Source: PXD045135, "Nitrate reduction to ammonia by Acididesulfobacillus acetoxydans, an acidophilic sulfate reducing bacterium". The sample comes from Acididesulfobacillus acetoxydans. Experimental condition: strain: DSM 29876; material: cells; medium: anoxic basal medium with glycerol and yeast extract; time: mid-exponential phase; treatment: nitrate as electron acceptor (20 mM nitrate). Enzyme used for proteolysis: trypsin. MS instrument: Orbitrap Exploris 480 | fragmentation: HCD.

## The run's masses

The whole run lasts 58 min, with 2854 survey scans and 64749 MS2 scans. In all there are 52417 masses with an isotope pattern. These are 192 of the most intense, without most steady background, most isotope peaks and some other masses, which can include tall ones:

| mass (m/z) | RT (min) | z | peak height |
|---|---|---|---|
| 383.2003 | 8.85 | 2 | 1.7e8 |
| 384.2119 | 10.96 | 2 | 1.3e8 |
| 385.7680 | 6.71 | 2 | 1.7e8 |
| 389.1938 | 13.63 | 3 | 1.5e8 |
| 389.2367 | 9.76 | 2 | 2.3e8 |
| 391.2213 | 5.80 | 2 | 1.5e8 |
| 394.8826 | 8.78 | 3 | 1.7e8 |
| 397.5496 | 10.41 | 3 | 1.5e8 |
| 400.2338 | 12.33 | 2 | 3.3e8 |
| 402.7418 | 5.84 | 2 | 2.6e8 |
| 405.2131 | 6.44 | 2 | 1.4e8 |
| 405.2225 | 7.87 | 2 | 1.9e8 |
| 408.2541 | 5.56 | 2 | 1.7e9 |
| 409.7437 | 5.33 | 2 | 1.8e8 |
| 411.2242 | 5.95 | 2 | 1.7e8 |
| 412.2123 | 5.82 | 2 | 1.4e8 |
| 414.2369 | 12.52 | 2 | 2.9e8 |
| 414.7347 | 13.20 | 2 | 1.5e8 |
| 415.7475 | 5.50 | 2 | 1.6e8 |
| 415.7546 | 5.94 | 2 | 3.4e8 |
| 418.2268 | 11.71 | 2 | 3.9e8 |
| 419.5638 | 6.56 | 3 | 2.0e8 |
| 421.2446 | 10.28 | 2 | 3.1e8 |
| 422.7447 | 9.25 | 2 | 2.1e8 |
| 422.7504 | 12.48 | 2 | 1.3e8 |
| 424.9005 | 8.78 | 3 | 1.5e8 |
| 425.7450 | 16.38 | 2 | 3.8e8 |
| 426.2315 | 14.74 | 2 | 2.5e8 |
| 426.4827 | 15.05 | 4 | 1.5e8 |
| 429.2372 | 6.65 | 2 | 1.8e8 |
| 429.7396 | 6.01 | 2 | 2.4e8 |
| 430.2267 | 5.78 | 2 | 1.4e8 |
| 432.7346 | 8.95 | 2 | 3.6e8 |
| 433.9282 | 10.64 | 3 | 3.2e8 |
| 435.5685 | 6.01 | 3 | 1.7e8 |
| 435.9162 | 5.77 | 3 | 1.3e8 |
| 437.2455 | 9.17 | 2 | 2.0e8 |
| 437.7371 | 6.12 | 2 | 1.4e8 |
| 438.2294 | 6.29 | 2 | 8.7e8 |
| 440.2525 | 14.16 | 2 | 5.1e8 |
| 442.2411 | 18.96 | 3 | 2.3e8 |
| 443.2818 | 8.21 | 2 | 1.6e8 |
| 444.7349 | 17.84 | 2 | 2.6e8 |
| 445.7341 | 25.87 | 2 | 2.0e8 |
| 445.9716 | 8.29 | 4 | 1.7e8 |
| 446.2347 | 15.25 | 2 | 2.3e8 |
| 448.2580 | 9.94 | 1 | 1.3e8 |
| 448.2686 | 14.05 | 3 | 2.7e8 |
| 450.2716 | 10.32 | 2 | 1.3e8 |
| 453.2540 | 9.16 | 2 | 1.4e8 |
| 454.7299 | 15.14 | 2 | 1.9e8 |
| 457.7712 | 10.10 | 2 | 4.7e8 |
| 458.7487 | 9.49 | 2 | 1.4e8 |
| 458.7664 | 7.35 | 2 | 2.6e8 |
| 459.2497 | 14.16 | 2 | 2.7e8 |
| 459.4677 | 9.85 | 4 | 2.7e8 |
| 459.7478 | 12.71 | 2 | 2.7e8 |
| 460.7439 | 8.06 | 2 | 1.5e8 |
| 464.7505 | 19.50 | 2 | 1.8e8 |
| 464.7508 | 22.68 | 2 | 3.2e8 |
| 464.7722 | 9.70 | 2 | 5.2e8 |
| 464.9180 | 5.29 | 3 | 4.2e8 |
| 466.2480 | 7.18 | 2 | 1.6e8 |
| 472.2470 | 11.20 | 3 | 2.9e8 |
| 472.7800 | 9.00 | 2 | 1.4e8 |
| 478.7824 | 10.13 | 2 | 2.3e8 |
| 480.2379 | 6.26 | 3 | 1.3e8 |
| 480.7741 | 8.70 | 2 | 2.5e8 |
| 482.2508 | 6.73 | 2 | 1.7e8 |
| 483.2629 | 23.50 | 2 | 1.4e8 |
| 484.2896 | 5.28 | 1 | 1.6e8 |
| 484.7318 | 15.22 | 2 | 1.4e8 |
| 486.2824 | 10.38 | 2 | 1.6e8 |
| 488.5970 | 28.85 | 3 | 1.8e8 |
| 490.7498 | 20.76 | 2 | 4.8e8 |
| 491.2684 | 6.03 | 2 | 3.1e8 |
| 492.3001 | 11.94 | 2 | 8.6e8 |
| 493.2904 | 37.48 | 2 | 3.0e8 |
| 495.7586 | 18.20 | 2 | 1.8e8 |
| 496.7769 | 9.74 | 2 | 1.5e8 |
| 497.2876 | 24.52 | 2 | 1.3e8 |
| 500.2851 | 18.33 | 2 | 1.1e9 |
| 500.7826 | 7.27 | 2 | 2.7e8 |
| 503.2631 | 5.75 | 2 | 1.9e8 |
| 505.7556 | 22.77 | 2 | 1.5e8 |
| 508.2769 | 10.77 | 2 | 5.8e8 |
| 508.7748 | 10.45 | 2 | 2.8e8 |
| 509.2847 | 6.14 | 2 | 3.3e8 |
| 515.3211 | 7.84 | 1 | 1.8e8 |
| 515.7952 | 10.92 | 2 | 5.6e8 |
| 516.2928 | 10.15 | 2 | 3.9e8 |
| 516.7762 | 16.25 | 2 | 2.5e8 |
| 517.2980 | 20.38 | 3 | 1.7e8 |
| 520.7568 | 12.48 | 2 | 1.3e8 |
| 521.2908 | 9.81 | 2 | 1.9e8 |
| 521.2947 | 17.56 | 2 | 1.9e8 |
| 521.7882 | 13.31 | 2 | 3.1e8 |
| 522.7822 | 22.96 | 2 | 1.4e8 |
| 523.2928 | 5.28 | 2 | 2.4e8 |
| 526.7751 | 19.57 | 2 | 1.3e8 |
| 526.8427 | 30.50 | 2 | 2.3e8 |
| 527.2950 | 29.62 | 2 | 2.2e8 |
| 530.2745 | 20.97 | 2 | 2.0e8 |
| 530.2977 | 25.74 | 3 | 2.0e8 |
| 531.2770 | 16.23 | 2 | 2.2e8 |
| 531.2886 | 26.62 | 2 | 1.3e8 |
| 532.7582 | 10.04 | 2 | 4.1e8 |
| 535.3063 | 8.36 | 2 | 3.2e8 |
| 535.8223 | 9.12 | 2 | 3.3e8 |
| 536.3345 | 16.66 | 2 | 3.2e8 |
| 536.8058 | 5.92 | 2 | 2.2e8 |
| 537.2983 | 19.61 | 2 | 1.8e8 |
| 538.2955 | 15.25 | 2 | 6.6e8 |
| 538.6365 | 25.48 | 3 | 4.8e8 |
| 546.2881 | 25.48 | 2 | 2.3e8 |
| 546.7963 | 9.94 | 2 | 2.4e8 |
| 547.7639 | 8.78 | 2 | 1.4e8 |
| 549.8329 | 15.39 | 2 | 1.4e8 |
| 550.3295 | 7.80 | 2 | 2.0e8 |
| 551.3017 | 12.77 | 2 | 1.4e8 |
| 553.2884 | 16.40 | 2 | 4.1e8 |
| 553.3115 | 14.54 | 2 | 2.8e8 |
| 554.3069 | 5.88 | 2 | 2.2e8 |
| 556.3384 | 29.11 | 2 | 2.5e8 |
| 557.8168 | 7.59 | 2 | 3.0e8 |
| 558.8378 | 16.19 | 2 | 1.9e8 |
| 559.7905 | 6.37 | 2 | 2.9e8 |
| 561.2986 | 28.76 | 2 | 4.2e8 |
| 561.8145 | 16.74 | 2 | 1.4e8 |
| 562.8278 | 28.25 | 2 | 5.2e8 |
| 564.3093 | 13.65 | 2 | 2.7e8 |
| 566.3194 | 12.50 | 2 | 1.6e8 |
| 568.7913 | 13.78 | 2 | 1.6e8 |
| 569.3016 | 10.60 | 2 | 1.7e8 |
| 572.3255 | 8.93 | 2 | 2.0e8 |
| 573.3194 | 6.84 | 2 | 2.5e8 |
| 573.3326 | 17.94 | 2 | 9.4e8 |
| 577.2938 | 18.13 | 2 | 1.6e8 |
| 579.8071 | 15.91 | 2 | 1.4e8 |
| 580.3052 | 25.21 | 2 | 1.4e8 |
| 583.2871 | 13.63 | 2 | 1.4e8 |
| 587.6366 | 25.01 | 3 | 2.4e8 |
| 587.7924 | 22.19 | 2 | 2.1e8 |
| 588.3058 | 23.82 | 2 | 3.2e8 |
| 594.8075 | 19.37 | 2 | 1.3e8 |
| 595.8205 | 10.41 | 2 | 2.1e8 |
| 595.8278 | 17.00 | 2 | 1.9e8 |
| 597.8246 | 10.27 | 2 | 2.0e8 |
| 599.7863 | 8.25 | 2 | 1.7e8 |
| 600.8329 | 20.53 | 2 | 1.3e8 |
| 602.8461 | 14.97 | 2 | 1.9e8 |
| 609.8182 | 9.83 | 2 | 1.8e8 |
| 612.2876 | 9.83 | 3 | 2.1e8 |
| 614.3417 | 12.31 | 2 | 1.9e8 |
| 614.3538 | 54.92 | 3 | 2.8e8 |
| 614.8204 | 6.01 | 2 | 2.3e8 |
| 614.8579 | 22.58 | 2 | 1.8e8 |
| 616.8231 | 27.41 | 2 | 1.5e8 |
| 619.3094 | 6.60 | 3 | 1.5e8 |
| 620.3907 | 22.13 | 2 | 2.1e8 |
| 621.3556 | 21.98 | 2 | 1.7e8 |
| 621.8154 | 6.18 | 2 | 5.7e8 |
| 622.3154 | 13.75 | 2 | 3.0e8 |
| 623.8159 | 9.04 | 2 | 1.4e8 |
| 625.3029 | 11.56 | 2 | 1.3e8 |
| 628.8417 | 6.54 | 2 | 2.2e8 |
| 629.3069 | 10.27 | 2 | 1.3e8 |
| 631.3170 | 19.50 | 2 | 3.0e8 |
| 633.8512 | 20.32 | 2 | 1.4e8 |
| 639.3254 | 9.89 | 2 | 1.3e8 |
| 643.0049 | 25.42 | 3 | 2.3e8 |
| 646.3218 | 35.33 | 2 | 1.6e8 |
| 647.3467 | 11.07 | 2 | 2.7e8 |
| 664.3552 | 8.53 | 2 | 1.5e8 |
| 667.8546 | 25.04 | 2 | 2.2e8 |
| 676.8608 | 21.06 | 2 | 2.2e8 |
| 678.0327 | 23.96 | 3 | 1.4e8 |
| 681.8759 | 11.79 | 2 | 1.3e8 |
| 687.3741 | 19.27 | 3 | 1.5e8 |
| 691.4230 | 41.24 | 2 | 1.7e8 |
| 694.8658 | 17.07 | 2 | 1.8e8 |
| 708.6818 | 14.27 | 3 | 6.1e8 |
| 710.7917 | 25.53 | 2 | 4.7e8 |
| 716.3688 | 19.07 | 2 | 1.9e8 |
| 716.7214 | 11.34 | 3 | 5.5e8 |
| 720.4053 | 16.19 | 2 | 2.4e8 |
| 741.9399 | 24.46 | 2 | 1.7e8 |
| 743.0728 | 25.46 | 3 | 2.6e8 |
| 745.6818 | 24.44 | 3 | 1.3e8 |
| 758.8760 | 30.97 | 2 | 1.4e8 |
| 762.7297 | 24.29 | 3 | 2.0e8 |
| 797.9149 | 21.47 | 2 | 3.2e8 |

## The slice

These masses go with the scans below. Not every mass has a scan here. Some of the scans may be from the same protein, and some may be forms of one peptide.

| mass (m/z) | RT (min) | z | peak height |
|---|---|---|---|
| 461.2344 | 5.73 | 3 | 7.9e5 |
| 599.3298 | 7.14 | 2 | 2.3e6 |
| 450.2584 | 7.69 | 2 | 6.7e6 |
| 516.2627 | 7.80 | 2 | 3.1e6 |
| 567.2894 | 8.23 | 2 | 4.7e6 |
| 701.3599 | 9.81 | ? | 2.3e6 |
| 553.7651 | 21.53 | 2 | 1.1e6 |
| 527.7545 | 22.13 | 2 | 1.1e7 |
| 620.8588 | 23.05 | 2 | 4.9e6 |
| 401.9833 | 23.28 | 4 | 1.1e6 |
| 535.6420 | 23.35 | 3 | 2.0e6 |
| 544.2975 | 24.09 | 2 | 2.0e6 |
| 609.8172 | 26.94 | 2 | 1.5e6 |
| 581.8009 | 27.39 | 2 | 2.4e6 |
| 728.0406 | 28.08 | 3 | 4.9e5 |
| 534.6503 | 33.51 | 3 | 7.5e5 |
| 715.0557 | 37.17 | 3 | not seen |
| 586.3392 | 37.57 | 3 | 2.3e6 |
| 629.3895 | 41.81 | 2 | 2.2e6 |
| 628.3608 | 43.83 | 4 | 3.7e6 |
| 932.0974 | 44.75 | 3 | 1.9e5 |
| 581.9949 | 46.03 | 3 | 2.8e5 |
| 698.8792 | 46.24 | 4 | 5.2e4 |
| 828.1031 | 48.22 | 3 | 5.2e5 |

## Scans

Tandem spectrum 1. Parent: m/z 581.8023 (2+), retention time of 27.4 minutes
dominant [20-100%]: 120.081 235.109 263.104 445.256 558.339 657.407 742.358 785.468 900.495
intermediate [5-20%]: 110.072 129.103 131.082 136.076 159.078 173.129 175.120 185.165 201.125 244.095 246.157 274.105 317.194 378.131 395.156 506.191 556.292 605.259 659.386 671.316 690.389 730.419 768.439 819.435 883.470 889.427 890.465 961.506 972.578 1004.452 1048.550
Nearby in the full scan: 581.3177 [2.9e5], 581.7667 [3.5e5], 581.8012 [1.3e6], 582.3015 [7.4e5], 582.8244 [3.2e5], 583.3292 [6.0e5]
Best candidate: DFDQVLQAAR
Assignment confidence: very high
From: 3-dehydroquinate dehydratase (aroD, A0A8S0WG52)
Fragment assignments:
- 120.081: imm. F
- 175.120: y1
- 235.109: a2
- 244.095: int DQ
- 246.157: y2
- 263.104: b2
- 317.194: y3
- 378.131: b3
- 445.256: y4
- 506.191: b4
- 558.339: y5
- 605.259: b5
- 657.407: y6
- 768.439: y7-NH3
- 785.468: y7
- 883.470: y8-NH3
- 900.495: y8
Probable co-eluting peptide: SADFADAYFR, charge 2, m/z 581.77; its peaks: b2 159.078, b3 274.105, y4 556.292, y5 671.316, y6 742.358, y7 889.427, y8 1004.452

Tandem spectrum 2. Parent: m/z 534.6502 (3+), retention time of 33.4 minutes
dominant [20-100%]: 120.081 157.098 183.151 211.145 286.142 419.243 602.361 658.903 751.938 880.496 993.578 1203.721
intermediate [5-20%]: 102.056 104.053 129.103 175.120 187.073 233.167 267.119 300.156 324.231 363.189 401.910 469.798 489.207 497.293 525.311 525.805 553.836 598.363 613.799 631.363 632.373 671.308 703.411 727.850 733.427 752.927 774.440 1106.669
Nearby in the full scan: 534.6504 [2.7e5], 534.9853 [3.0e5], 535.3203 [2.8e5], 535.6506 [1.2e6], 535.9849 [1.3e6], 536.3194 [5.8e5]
Best candidate: VGELPLLFTIRSEK
Assignment confidence: very high
From: 3-dehydroquinate dehydratase (aroD, A0A8S0WG52)
Fragment assignments:
- 102.056: imm. E
- 120.081: imm. F
- 129.103: a2
- 157.098: b2
- 183.151: int LP-CO
- 187.073: int GE
- 211.145: int LP
- 286.142: b3
- 300.156: int GEL
- 324.231: int LPL
- 363.189: y3
- 497.293: y8++
- 553.836: y9++
- 602.361: y10++
- 632.373: y5
- 658.903: y11++
- 733.427: y6
- 751.938: y13++
- 880.496: y7
- 993.578: y8
- 1106.669: y9
- 1203.721: y10

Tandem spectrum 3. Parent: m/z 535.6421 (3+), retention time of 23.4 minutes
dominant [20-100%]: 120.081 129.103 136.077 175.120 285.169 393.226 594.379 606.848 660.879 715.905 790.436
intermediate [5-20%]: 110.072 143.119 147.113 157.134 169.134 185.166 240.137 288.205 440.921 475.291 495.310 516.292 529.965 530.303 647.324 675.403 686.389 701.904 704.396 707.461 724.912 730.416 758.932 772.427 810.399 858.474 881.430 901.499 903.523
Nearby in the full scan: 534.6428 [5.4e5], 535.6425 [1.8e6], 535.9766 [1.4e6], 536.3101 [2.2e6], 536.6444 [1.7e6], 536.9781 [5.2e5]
Best candidate: AGRPLVLAYRDFAR
Assignment confidence: high
From: Creatinase/Aminopeptidase P/Spt16, N-terminal (DEACI_0686, A0A8S0XV61)
Fragment assignments:
- 120.081: imm. F
- 136.077: imm. Y
- 175.120: y1
- 285.169: b3
- 393.226: y3
- 440.921: y11+++
- 495.310: b5
- 529.965: p-NH3+++
- 530.303: p-NH3+++ isotope
- 594.379: b6
- 606.848: b11++
- 647.324: y5-NH3
- 660.879: y11++
- 707.461: b7
- 715.905: b13++
- 730.416: y12-NH3++
- 758.932: y13-NH3++
- 810.399: y6-NH3
- 881.430: y7-NH3

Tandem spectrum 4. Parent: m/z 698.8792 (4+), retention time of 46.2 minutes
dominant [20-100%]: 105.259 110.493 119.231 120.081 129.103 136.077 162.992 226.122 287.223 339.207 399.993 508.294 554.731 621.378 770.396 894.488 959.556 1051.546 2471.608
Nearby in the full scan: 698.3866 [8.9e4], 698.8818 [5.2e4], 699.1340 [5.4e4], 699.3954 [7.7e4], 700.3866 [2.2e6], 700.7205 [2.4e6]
Best candidate: SDWELERLKEAAEIYPQLLVYAR
Assignment confidence: low
From: Creatinase/Aminopeptidase P/Spt16, N-terminal (DEACI_0686, A0A8S0XV61), if the peptide is right
Fragment assignments:
- 136.077: imm. Y
- 508.294: y4
- 621.378: y5
- 959.556: y8

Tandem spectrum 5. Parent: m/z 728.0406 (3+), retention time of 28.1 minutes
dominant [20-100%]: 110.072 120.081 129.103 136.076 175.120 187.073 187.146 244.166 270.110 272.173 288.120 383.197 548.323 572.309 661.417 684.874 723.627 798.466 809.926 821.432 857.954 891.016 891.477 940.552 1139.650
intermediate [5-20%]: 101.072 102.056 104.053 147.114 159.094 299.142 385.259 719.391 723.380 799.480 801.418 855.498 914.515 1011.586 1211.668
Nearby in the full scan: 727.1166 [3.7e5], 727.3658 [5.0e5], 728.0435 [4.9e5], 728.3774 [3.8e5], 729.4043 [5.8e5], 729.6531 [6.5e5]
Best candidate: ADTLYYSGTAQNVHLYIPR
Assignment confidence: very high
From: Creatinase/Aminopeptidase P/Spt16, N-terminal (DEACI_0686, A0A8S0XV61)
Fragment assignments:
- 101.072: imm. Q
- 110.072: imm. H
- 136.076: imm. Y
- 175.120: y1
- 187.073: b2
- 270.110: b3-H2O
- 272.173: y2
- 288.120: b3
- 383.197: b4-H2O
- 385.259: y3
- 548.323: y4
- 684.874: y12++
- 719.391: y13-H2O++
- 798.466: y6
- 801.418: y14-NH3++
- 809.926: y14++
- 1011.586: y8
- 1139.650: y9

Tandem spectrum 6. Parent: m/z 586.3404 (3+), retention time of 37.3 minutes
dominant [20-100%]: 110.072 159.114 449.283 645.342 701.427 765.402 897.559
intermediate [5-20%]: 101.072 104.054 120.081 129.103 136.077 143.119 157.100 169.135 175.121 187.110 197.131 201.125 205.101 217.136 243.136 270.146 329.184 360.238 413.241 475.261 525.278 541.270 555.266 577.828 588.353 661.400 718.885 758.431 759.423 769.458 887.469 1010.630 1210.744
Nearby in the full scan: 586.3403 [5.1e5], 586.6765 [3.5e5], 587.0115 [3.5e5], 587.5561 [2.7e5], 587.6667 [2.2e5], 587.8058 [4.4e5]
Best candidate: SVTMQSLIPVLLDGRK
Assignment confidence: very high
From: Exonuclease SbcCD, C subunit (DEACI_0471, A0A8S0X548)
Fragment assignments:
- 101.072: imm. Q
- 104.054: imm. M
- 129.103: y1-H2O
- 159.114: a2
- 169.135: int PV-CO
- 187.110: b2
- 197.131: int PV
- 201.125: int VT
- 270.146: b3-H2O
- 329.184: int QSL
- 360.238: y3
- 449.283: y8++
- 475.261: y4
- 588.353: y5
- 661.400: y12-NH3++
- 701.427: y6
- 897.559: y8
- 1010.630: y9
- 1210.744: y11
Probable co-eluting peptide: GLLEIPEMLR, charge 2, m/z 585.84; its peaks: y1 175.121, b4 413.241, y5 645.342, y6 758.431, y7 887.469

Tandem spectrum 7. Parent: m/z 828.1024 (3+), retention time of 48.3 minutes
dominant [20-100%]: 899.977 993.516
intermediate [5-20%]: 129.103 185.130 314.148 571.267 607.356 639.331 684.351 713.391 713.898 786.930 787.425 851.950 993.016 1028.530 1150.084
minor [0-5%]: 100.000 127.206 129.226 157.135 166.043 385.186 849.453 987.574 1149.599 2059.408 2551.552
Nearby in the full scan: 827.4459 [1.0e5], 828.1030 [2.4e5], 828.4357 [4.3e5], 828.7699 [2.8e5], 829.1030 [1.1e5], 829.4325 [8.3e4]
Best candidate: IAGGQAWPEFPDLAEEVREVLR
Assignment confidence: high
From: Pre-ATP-grasp domain protein (DEACI_0285, A0A8S0VYG1)
Fragment assignments:
- 157.135: a2
- 185.130: b2
- 314.148: int AGGQ
- 607.356: y10++
- 684.351: b7
- 713.391: y12++
- 713.898: y12++ isotope
- 786.930: y13++
- 787.425: y13++ isotope
- 899.977: y15++
- 993.016: y16++
- 993.516: y16++ isotope
- 1028.530: y17++
- 1149.599: y20++

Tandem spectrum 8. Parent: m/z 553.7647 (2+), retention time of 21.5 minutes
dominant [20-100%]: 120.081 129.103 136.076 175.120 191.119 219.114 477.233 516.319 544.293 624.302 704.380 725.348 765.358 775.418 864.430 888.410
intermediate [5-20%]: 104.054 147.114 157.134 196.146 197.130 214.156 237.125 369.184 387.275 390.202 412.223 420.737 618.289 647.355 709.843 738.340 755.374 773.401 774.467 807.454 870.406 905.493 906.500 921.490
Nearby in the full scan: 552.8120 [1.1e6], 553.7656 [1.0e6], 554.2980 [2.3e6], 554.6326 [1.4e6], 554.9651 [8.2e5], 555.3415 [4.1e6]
Best candidate: AFYTFSGGEK
Assignment confidence: very high
From: Exonuclease SbcCD, C subunit (DEACI_0471, A0A8S0X548)
Fragment assignments:
- 120.081: imm. F
- 129.103: y1-H2O
- 136.076: imm. Y
- 147.114: y1
- 191.119: a2
- 219.114: b2
- 390.202: y4
- 477.233: y5
- 624.302: y6
- 725.348: y7
- 870.406: y8-H2O
- 888.410: y8
Probable co-eluting peptide: QATKDAGTIAGMEVLR, charge 3, m/z 554.30; its peaks: y1 175.120, y3 387.275, y4 516.319, y5 647.355, y6 704.380, y7 775.418

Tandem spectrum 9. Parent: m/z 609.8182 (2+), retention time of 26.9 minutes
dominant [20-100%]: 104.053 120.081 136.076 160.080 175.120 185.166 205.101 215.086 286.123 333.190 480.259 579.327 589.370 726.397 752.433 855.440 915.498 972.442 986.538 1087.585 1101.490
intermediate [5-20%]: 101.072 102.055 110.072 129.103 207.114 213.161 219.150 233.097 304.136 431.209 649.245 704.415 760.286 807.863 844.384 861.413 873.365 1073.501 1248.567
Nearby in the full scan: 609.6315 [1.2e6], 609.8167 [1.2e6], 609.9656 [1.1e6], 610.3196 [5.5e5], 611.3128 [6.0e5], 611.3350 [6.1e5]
Best candidate: MTAYYSTLLR
Assignment confidence: very high
From: Pre-ATP-grasp domain protein (DEACI_0285, A0A8S0VYG1)
Fragment assignments:
- 104.053: imm. M
- 136.076: imm. Y
- 175.120: y1
- 205.101: a2
- 215.086: b2-H2O
- 233.097: b2
- 286.123: b3-H2O
- 304.136: b3
- 589.370: y5
- 752.433: y6
- 915.498: y7
- 986.538: y8
- 1087.585: y9

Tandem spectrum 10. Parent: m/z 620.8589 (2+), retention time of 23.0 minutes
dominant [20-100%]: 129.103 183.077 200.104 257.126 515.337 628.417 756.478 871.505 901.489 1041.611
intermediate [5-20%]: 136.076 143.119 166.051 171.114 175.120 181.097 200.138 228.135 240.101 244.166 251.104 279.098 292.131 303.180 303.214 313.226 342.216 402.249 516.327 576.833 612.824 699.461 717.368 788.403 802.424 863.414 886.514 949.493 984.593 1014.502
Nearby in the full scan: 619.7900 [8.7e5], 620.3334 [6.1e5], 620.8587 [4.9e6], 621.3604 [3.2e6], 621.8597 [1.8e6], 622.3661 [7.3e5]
Best candidate: AQGIDGALLVQR
Assignment confidence: very high
From: Creatinase/Aminopeptidase P/Spt16, N-terminal (DEACI_0686, A0A8S0XV61)
Fragment assignments:
- 175.120: y1
- 183.077: b2-NH3
- 200.104: b2
- 240.101: b3-NH3
- 257.126: b3
- 303.180: y2
- 402.249: y3
- 515.337: y4
- 628.417: y5
- 699.461: y6
- 756.478: y7
- 871.505: y8
- 984.593: y9
- 1041.611: y10
Probable co-eluting peptide: GIGILASNGGNIR, charge 2, m/z 621.36; its peaks: b2 171.114, b3 228.135, y7 717.368, y8 788.403, y9 901.489

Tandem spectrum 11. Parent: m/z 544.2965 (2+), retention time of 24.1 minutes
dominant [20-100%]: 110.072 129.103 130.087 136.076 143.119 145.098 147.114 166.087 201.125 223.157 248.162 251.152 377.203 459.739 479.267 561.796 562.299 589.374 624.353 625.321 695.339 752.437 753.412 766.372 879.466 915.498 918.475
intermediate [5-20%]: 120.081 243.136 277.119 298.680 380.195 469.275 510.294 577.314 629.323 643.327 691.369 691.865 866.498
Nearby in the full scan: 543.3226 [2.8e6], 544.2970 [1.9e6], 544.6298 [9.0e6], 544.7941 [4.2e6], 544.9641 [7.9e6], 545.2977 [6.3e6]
Relative to scan 9, the neutral mass is about 131.04 Da lighter. Shared peaks include scan 9's y5, y6 and y7.
Best candidate: TAYYSTLLR
Assignment confidence: high
From: Pre-ATP-grasp domain protein (DEACI_0285, A0A8S0VYG1)
Fragment assignments:
- 136.076: imm. Y
- 145.098: a2
- 589.374: y5
- 752.437: y6
- 915.498: y7
Probable co-eluting peptide: HIEVTDALKDYVTK, charge 3, m/z 544.63; its peaks: y1 147.114, y2 248.162, b2 251.152, b3 380.195, y4 510.294, y5 625.321, b6 695.339, y6 753.412, b7 766.372, y7 866.498

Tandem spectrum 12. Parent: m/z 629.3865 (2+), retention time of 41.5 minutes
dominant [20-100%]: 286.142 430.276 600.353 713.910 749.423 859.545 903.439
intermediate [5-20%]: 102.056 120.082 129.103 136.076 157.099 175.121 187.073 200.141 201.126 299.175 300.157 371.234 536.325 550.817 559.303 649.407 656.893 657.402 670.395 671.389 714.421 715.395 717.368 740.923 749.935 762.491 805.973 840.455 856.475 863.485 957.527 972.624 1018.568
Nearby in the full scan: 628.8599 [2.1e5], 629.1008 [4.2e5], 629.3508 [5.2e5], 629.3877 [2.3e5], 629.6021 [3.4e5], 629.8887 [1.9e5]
Relative to scan 2, this peptide measures about 344.17 Da lighter. Recurring here: scan 2's b2 and b3. Shifted by that mass, divided by the ion's charge: that scan's y7 to 536.325 (y4 here), y8 to 649.407 (y5 here), y9 to 762.491 (y6 here), y10 to 859.545 (y7 here), y10++ to 430.276 (y7++ here).
Best candidate: VGELPLLFTIR
Assignment confidence: very high
From: 3-dehydroquinate dehydratase (aroD, A0A8S0WG52)
Fragment assignments:
- 102.056: imm. E
- 120.082: imm. F
- 129.103: a2
- 157.099: b2
- 175.121: y1
- 187.073: int GE
- 286.142: b3
- 300.157: int GEL
- 430.276: y7++
- 536.325: y4
- 649.407: y5
- 762.491: y6
- 859.545: y7
- 972.624: y8

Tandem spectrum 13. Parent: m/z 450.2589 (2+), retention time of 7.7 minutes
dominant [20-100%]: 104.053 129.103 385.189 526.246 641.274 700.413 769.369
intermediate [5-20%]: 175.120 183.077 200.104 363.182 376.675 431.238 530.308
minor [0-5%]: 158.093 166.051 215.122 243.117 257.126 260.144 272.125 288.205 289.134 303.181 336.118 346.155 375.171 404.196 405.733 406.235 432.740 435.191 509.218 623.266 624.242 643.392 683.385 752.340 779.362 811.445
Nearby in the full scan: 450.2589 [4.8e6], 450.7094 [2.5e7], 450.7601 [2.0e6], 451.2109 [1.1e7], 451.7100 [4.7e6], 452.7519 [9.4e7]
Best candidate: AQGLVQAGR
Assignment confidence: very high
From: Exonuclease SbcCD, C subunit (DEACI_0471, A0A8S0X548)
Fragment assignments:
- 158.093: y1-NH3
- 175.120: y1
- 183.077: b2-NH3
- 200.104: b2
- 257.126: b3
- 303.181: y3
- 431.238: y4
- 530.308: y5
- 643.392: y6
- 683.385: y7-NH3
- 700.413: y7
- 811.445: y8-NH3
Probable co-eluting peptide: MKDYGMR, charge 2, m/z 450.71; its peaks: b2 260.144, y3 363.182, b3 375.171, y4 526.246, y5 641.274, y6 769.369

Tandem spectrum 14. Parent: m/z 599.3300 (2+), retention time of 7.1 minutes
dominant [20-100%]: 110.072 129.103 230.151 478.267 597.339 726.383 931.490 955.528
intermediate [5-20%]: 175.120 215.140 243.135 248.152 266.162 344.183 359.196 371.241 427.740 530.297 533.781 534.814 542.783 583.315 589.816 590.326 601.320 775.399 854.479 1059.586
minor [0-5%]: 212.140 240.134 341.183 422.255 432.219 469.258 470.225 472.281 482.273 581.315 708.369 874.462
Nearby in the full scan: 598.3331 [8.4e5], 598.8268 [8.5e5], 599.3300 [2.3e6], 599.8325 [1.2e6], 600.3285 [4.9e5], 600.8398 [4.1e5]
Best candidate: LETKEPEPVR
Assignment confidence: very high
From: Methylmalonyl-CoA mutase C-terminal domain protein (DEACI_1923, A0A8S0W7Y1)
Fragment assignments:
- 175.120: y1
- 212.140: int TK-H2O
- 215.140: a2
- 230.151: int TK
- 243.135: b2
- 341.183: int ETK-H2O
- 344.183: b3
- 359.196: int ETK
- 371.241: y3
- 427.740: y7++
- 469.258: y8-H2O++
- 472.281: b4
- 478.267: y8++
- 482.273: y4-H2O
- 533.781: y9-H2O++
- 542.783: y9++
- 583.315: b5-H2O
- 590.326: p-H2O++
- 597.339: y5
- 601.320: b5
- 708.369: y6-H2O
- 726.383: y6
- 854.479: y7
- 955.528: y8
Probable co-eluting peptide: HKGVTLEGREA, charge 2, m/z 598.82; its peaks: b2 266.162, b4 422.255, y4 432.219, y7 775.399, y8 874.462, y9 931.490, y10 1059.586

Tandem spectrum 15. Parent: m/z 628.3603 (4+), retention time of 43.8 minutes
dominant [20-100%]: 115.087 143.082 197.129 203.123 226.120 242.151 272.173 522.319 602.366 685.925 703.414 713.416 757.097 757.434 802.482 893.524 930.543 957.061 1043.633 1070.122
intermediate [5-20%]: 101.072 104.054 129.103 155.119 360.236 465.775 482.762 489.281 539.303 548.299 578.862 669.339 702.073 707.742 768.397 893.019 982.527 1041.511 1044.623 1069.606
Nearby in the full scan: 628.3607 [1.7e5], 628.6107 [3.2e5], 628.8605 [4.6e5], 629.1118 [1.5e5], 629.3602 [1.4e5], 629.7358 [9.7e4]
Best candidate: AAVMPQKAEDVLTLLQVTLEGRK
Assignment confidence: very high
From: 3-dehydroquinate dehydratase (aroD, A0A8S0WG52)
Fragment assignments:
- 101.072: imm. Q
- 104.054: imm. M
- 115.087: a2
- 129.103: y1-H2O
- 143.082: b2
- 226.120: int PQ
- 242.151: b3
- 360.236: y3
- 465.775: y8++
- 489.281: y4
- 522.319: y9++
- 578.862: y10++
- 602.366: y5
- 669.339: b13-NH3++
- 685.925: y12++
- 703.414: y6
- 713.416: y19+++
- 757.097: y20+++
- 757.434: y20+++ isotope
- 802.482: y7
- 893.019: y16++
- 893.524: y16++ isotope
- 930.543: y8
- 957.061: y17++
- 1041.511: b10
- 1043.633: y9

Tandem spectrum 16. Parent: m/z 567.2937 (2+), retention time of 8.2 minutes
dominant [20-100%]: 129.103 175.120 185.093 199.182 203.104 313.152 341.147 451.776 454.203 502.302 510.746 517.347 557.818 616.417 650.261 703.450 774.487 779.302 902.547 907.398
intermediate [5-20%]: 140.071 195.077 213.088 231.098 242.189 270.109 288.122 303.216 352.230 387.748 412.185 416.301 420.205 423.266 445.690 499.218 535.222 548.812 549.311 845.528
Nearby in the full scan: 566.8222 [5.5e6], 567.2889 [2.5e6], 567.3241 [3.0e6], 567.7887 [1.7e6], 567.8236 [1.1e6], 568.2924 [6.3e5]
Best candidate: LLKEDDMNR
Assignment confidence: high
From: Exonuclease SbcCD, C subunit (DEACI_0471, A0A8S0X548)
Fragment assignments:
- 175.120: y1
- 199.182: a2
- 420.205: y3
- 445.690: y7-NH3++
- 454.203: y7++
- 510.746: y8++
- 650.261: y5
- 779.302: y6
- 907.398: y7
Probable co-eluting peptide: ETGAASVTLKR, charge 2, m/z 566.82; its peaks: b2 231.098, b3 288.122, y2 303.216, y3 416.301, y4 517.347, y5 616.417, y6 703.450, y7 774.487, y8 845.528, y9 902.547

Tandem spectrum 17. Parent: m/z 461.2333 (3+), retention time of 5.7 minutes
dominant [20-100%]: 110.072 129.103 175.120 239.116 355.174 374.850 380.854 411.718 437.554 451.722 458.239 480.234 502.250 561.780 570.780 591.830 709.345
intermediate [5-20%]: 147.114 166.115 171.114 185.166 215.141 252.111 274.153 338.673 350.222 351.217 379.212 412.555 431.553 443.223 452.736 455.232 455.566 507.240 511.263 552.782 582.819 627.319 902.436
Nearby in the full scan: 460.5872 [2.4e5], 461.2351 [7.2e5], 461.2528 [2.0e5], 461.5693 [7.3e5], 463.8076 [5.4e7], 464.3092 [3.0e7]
Best candidate: AGIHTPEESERR
Assignment confidence: very high
From: DUF2089 domain-containing protein (DEACI_0704, A0A8S0Y1X3)
Fragment assignments:
- 110.072: imm. H
- 166.115: y2++
- 175.120: y1
- 274.153: y4++
- 338.673: y5++
- 351.217: a4
- 379.212: b4
- 380.854: y9+++
- 437.554: y11+++
- 451.722: y7++
- 455.232: p-H2O+++
- 455.566: p-NH3+++
- 502.250: y8++
- 561.780: y9-H2O++
- 570.780: y9++
- 627.319: y10++
- 902.436: y7

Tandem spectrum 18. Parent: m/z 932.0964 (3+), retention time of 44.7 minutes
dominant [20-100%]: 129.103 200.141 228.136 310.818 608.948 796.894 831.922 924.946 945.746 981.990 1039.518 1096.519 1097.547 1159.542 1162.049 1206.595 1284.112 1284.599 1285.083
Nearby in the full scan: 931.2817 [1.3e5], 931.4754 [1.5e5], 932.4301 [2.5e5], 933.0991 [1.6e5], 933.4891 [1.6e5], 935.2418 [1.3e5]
Best candidate: NLDEMDDLGEATAFLNHEVAASEFR
Assignment confidence: high
From: Exonuclease SbcCD, C subunit (DEACI_0471, A0A8S0X548)
Fragment assignments:
- 200.141: a2
- 228.136: b2
- 831.922: y15++
- 924.946: y17++
- 1096.519: y20++
- 1159.542: y10
- 1162.049: y21++

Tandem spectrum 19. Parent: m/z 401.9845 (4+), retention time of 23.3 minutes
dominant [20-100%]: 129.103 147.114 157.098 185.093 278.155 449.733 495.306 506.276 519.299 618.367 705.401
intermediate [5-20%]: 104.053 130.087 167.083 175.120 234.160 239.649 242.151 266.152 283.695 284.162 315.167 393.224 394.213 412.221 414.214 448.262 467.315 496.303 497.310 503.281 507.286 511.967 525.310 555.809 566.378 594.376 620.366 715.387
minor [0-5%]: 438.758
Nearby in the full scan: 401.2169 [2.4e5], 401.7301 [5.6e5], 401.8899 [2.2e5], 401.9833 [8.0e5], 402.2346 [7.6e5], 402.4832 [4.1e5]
Same neutral mass as scan 3, at another charge and at about the same time. The peaks in common include scan 3's b5, b6, y1 and y3.
Best candidate: AGRPLVLAYRDFAR
Assignment confidence: very high
From: Creatinase/Aminopeptidase P/Spt16, N-terminal (DEACI_0686, A0A8S0XV61)
Fragment assignments:
- 175.120: y1
- 393.224: y3
- 414.214: y6++
- 449.733: y7++
- 467.315: a5
- 495.306: b5
- 506.276: y8++
- 511.967: y13+++
- 555.809: y9++
- 566.378: a6
- 594.376: b6

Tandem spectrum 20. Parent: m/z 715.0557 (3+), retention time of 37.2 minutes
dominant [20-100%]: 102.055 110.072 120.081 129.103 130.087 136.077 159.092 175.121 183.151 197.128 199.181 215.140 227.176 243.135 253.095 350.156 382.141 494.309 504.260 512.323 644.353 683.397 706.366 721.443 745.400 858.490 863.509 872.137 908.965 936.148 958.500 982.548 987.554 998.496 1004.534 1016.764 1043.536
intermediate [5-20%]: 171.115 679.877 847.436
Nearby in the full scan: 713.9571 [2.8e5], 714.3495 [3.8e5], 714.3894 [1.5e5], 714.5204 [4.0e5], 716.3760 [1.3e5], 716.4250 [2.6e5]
Best candidate: EILRPGM(ox)TELELEGLLEGK
Assignment confidence: moderate
From: Creatinase/Aminopeptidase P/Spt16, N-terminal (DEACI_0686, A0A8S0XV61), if the peptide is right
Fragment assignments:
- 102.055: a1
- 129.103: y1-H2O
- 130.087: y1-NH3
- 215.140: a2
- 243.135: b2
- 494.309: b4-H2O
- 512.323: b4
- 745.400: y7
- 858.490: y8
- 987.554: y9
- 1043.536: b9

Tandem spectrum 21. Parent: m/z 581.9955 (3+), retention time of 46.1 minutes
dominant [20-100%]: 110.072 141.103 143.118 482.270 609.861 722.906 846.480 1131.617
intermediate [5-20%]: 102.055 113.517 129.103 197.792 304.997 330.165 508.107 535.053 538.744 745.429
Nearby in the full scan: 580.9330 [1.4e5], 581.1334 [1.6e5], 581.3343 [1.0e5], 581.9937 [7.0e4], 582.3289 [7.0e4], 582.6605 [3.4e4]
Best candidate: LWPEAVFRDISAAIR
Assignment confidence: low
From: Creatinase/Aminopeptidase P/Spt16, N-terminal (DEACI_0686, A0A8S0XV61), if the peptide is right
Fragment assignments:
- 102.055: imm. E
- 482.270: y13+++
- 609.861: y11++
- 722.906: y13++
- 745.429: y7

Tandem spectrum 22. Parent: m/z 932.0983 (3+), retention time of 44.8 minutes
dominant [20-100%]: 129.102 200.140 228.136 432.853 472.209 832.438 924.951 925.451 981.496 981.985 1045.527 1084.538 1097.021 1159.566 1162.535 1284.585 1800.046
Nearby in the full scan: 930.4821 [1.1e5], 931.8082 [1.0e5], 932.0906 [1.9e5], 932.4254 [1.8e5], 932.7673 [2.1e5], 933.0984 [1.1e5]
The same precursor as scan 18 and at about the same time. The peaks in common include that scan's b2, y10 and y17++.
Best candidate: NLDEMDDLGEATAFLNHEVAASEFR
Assignment confidence: high
From: Exonuclease SbcCD, C subunit (DEACI_0471, A0A8S0X548)
Fragment assignments:
- 200.140: a2
- 228.136: b2
- 472.209: b4
- 924.951: y17++
- 925.451: y17++ isotope
- 981.496: y18++
- 1045.527: y9
- 1159.566: y10

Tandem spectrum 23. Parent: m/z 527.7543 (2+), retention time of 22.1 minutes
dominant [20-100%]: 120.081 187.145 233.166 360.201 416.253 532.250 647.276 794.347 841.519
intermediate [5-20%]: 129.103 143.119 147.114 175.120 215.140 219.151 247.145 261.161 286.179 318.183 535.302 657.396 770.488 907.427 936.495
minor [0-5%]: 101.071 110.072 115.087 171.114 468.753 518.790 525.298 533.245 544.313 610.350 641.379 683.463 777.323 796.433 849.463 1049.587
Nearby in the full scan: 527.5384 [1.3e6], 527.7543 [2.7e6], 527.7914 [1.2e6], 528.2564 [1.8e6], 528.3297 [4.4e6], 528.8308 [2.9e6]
Best candidate: FIFDGDGQR
Assignment confidence: very high
From: Pre-ATP-grasp domain protein (DEACI_0285, A0A8S0VYG1)
Fragment assignments:
- 101.071: imm. Q
- 120.081: imm. F
- 175.120: y1
- 233.166: a2
- 261.161: b2
- 360.201: y3
- 532.250: y5
- 647.276: y6
- 777.323: y7-NH3
- 794.347: y7
- 907.427: y8
Probable co-eluting peptide: TLALLQPTAK, charge 2, m/z 528.33; its peaks: y1 147.114, b2 215.140, b3 286.179, y4 416.253, y5 544.313, y6 657.396, y8 841.519

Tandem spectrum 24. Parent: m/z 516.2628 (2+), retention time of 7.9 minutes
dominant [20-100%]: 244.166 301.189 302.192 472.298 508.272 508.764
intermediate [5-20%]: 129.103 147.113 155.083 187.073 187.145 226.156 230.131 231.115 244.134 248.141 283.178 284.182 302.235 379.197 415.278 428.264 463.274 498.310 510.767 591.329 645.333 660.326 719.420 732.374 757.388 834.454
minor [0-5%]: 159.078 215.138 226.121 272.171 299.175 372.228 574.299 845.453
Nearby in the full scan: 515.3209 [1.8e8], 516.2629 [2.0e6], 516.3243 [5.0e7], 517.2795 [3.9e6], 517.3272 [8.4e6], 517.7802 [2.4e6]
Best candidate: GELSAQEAAR
Assignment confidence: high
From: DUF2089 domain-containing protein (DEACI_0704, A0A8S0Y1X3)
Fragment assignments:
- 159.078: a2
- 187.073: b2
- 574.299: y5
- 645.333: y6
- 732.374: y7
- 845.453: y8

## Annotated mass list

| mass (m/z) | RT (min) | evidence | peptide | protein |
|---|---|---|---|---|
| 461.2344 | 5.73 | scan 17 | AGIHTPEESERR | DUF2089 domain-containing protein (A0A8S0Y1X3) |
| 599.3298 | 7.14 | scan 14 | LETKEPEPVR | Methylmalonyl-CoA mutase C-terminal domain protein (A0A8S0W7Y1) |
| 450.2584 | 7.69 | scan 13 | AQGLVQAGR | Exonuclease SbcCD, C subunit (A0A8S0X548) |
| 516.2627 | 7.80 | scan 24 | GELSAQEAAR | DUF2089 domain-containing protein (A0A8S0Y1X3) |
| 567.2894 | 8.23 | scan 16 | LLKEDDMNR | Exonuclease SbcCD, C subunit (A0A8S0X548) |
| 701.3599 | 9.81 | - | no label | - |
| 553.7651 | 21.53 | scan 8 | AFYTFSGGEK | Exonuclease SbcCD, C subunit (A0A8S0X548) |
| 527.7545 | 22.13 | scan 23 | FIFDGDGQR | Pre-ATP-grasp domain protein (A0A8S0VYG1) |
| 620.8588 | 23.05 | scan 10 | AQGIDGALLVQR | Creatinase/Aminopeptidase P/Spt16, N-terminal (A0A8S0XV61) |
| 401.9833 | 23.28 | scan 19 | AGRPLVLAYRDFAR | Creatinase/Aminopeptidase P/Spt16, N-terminal (A0A8S0XV61) |
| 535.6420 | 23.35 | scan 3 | AGRPLVLAYRDFAR | Creatinase/Aminopeptidase P/Spt16, N-terminal (A0A8S0XV61) |
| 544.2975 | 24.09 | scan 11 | TAYYSTLLR | Pre-ATP-grasp domain protein (A0A8S0VYG1) |
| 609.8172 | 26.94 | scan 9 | MTAYYSTLLR | Pre-ATP-grasp domain protein (A0A8S0VYG1) |
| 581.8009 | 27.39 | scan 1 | DFDQVLQAAR | aroD |
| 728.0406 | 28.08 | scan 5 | ADTLYYSGTAQNVHLYIPR | Creatinase/Aminopeptidase P/Spt16, N-terminal (A0A8S0XV61) |
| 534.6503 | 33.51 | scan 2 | VGELPLLFTIRSEK | aroD |
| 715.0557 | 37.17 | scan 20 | EILRPGM(ox)TELELEGLLEGK (uncertain) | Creatinase/Aminopeptidase P/Spt16, N-terminal (A0A8S0XV61), if the peptide is right |
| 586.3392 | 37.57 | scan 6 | SVTMQSLIPVLLDGRK | Exonuclease SbcCD, C subunit (A0A8S0X548) |
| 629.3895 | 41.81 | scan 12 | VGELPLLFTIR | aroD |
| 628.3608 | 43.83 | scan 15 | AAVMPQKAEDVLTLLQVTLEGRK | aroD |
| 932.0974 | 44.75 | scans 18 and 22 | NLDEMDDLGEATAFLNHEVAASEFR | Exonuclease SbcCD, C subunit (A0A8S0X548) |
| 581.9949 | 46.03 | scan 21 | LWPEAVFRDISAAIR (uncertain) | Creatinase/Aminopeptidase P/Spt16, N-terminal (A0A8S0XV61), if the peptide is right |
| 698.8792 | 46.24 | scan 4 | SDWELERLKEAAEIYPQLLVYAR (uncertain) | Creatinase/Aminopeptidase P/Spt16, N-terminal (A0A8S0XV61), if the peptide is right |
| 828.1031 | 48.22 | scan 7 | IAGGQAWPEFPDLAEEVREVLR | Pre-ATP-grasp domain protein (A0A8S0VYG1) |

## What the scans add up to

- Scans 1, 2, 12 and 15: 4 peptides of 3-dehydroquinate dehydratase (aroD, A0A8S0WG52). These scans cover residues 64-73, 79-92 and 179-201 of its 263 residues.
- Scans 3, 5, 10 and 19: 3 peptides of Creatinase/Aminopeptidase P/Spt16, N-terminal (DEACI_0686, A0A8S0XV61). These scans cover residues 21-65 of its 411 residues. Scans 4, 20 and 21 may belong here too.
- Scans 6, 8, 13, 16, 18 and 22: 5 peptides of Exonuclease SbcCD, C subunit (DEACI_0471, A0A8S0X548). These scans cover residues 41-56, 277-285, 396-420, 1272-1280 and 1339-1348 of its 1453 residues.
- Scans 7, 9, 11 and 23: 4 peptides of Pre-ATP-grasp domain protein (DEACI_0285, A0A8S0VYG1). These scans cover residues 1-10 and 36-66 of its 262 residues.
- Scans 17 and 24: 2 peptides of DUF2089 domain-containing protein (DEACI_0704, A0A8S0Y1X3). These scans cover residues 92-103 and 113-122 of its 128 residues.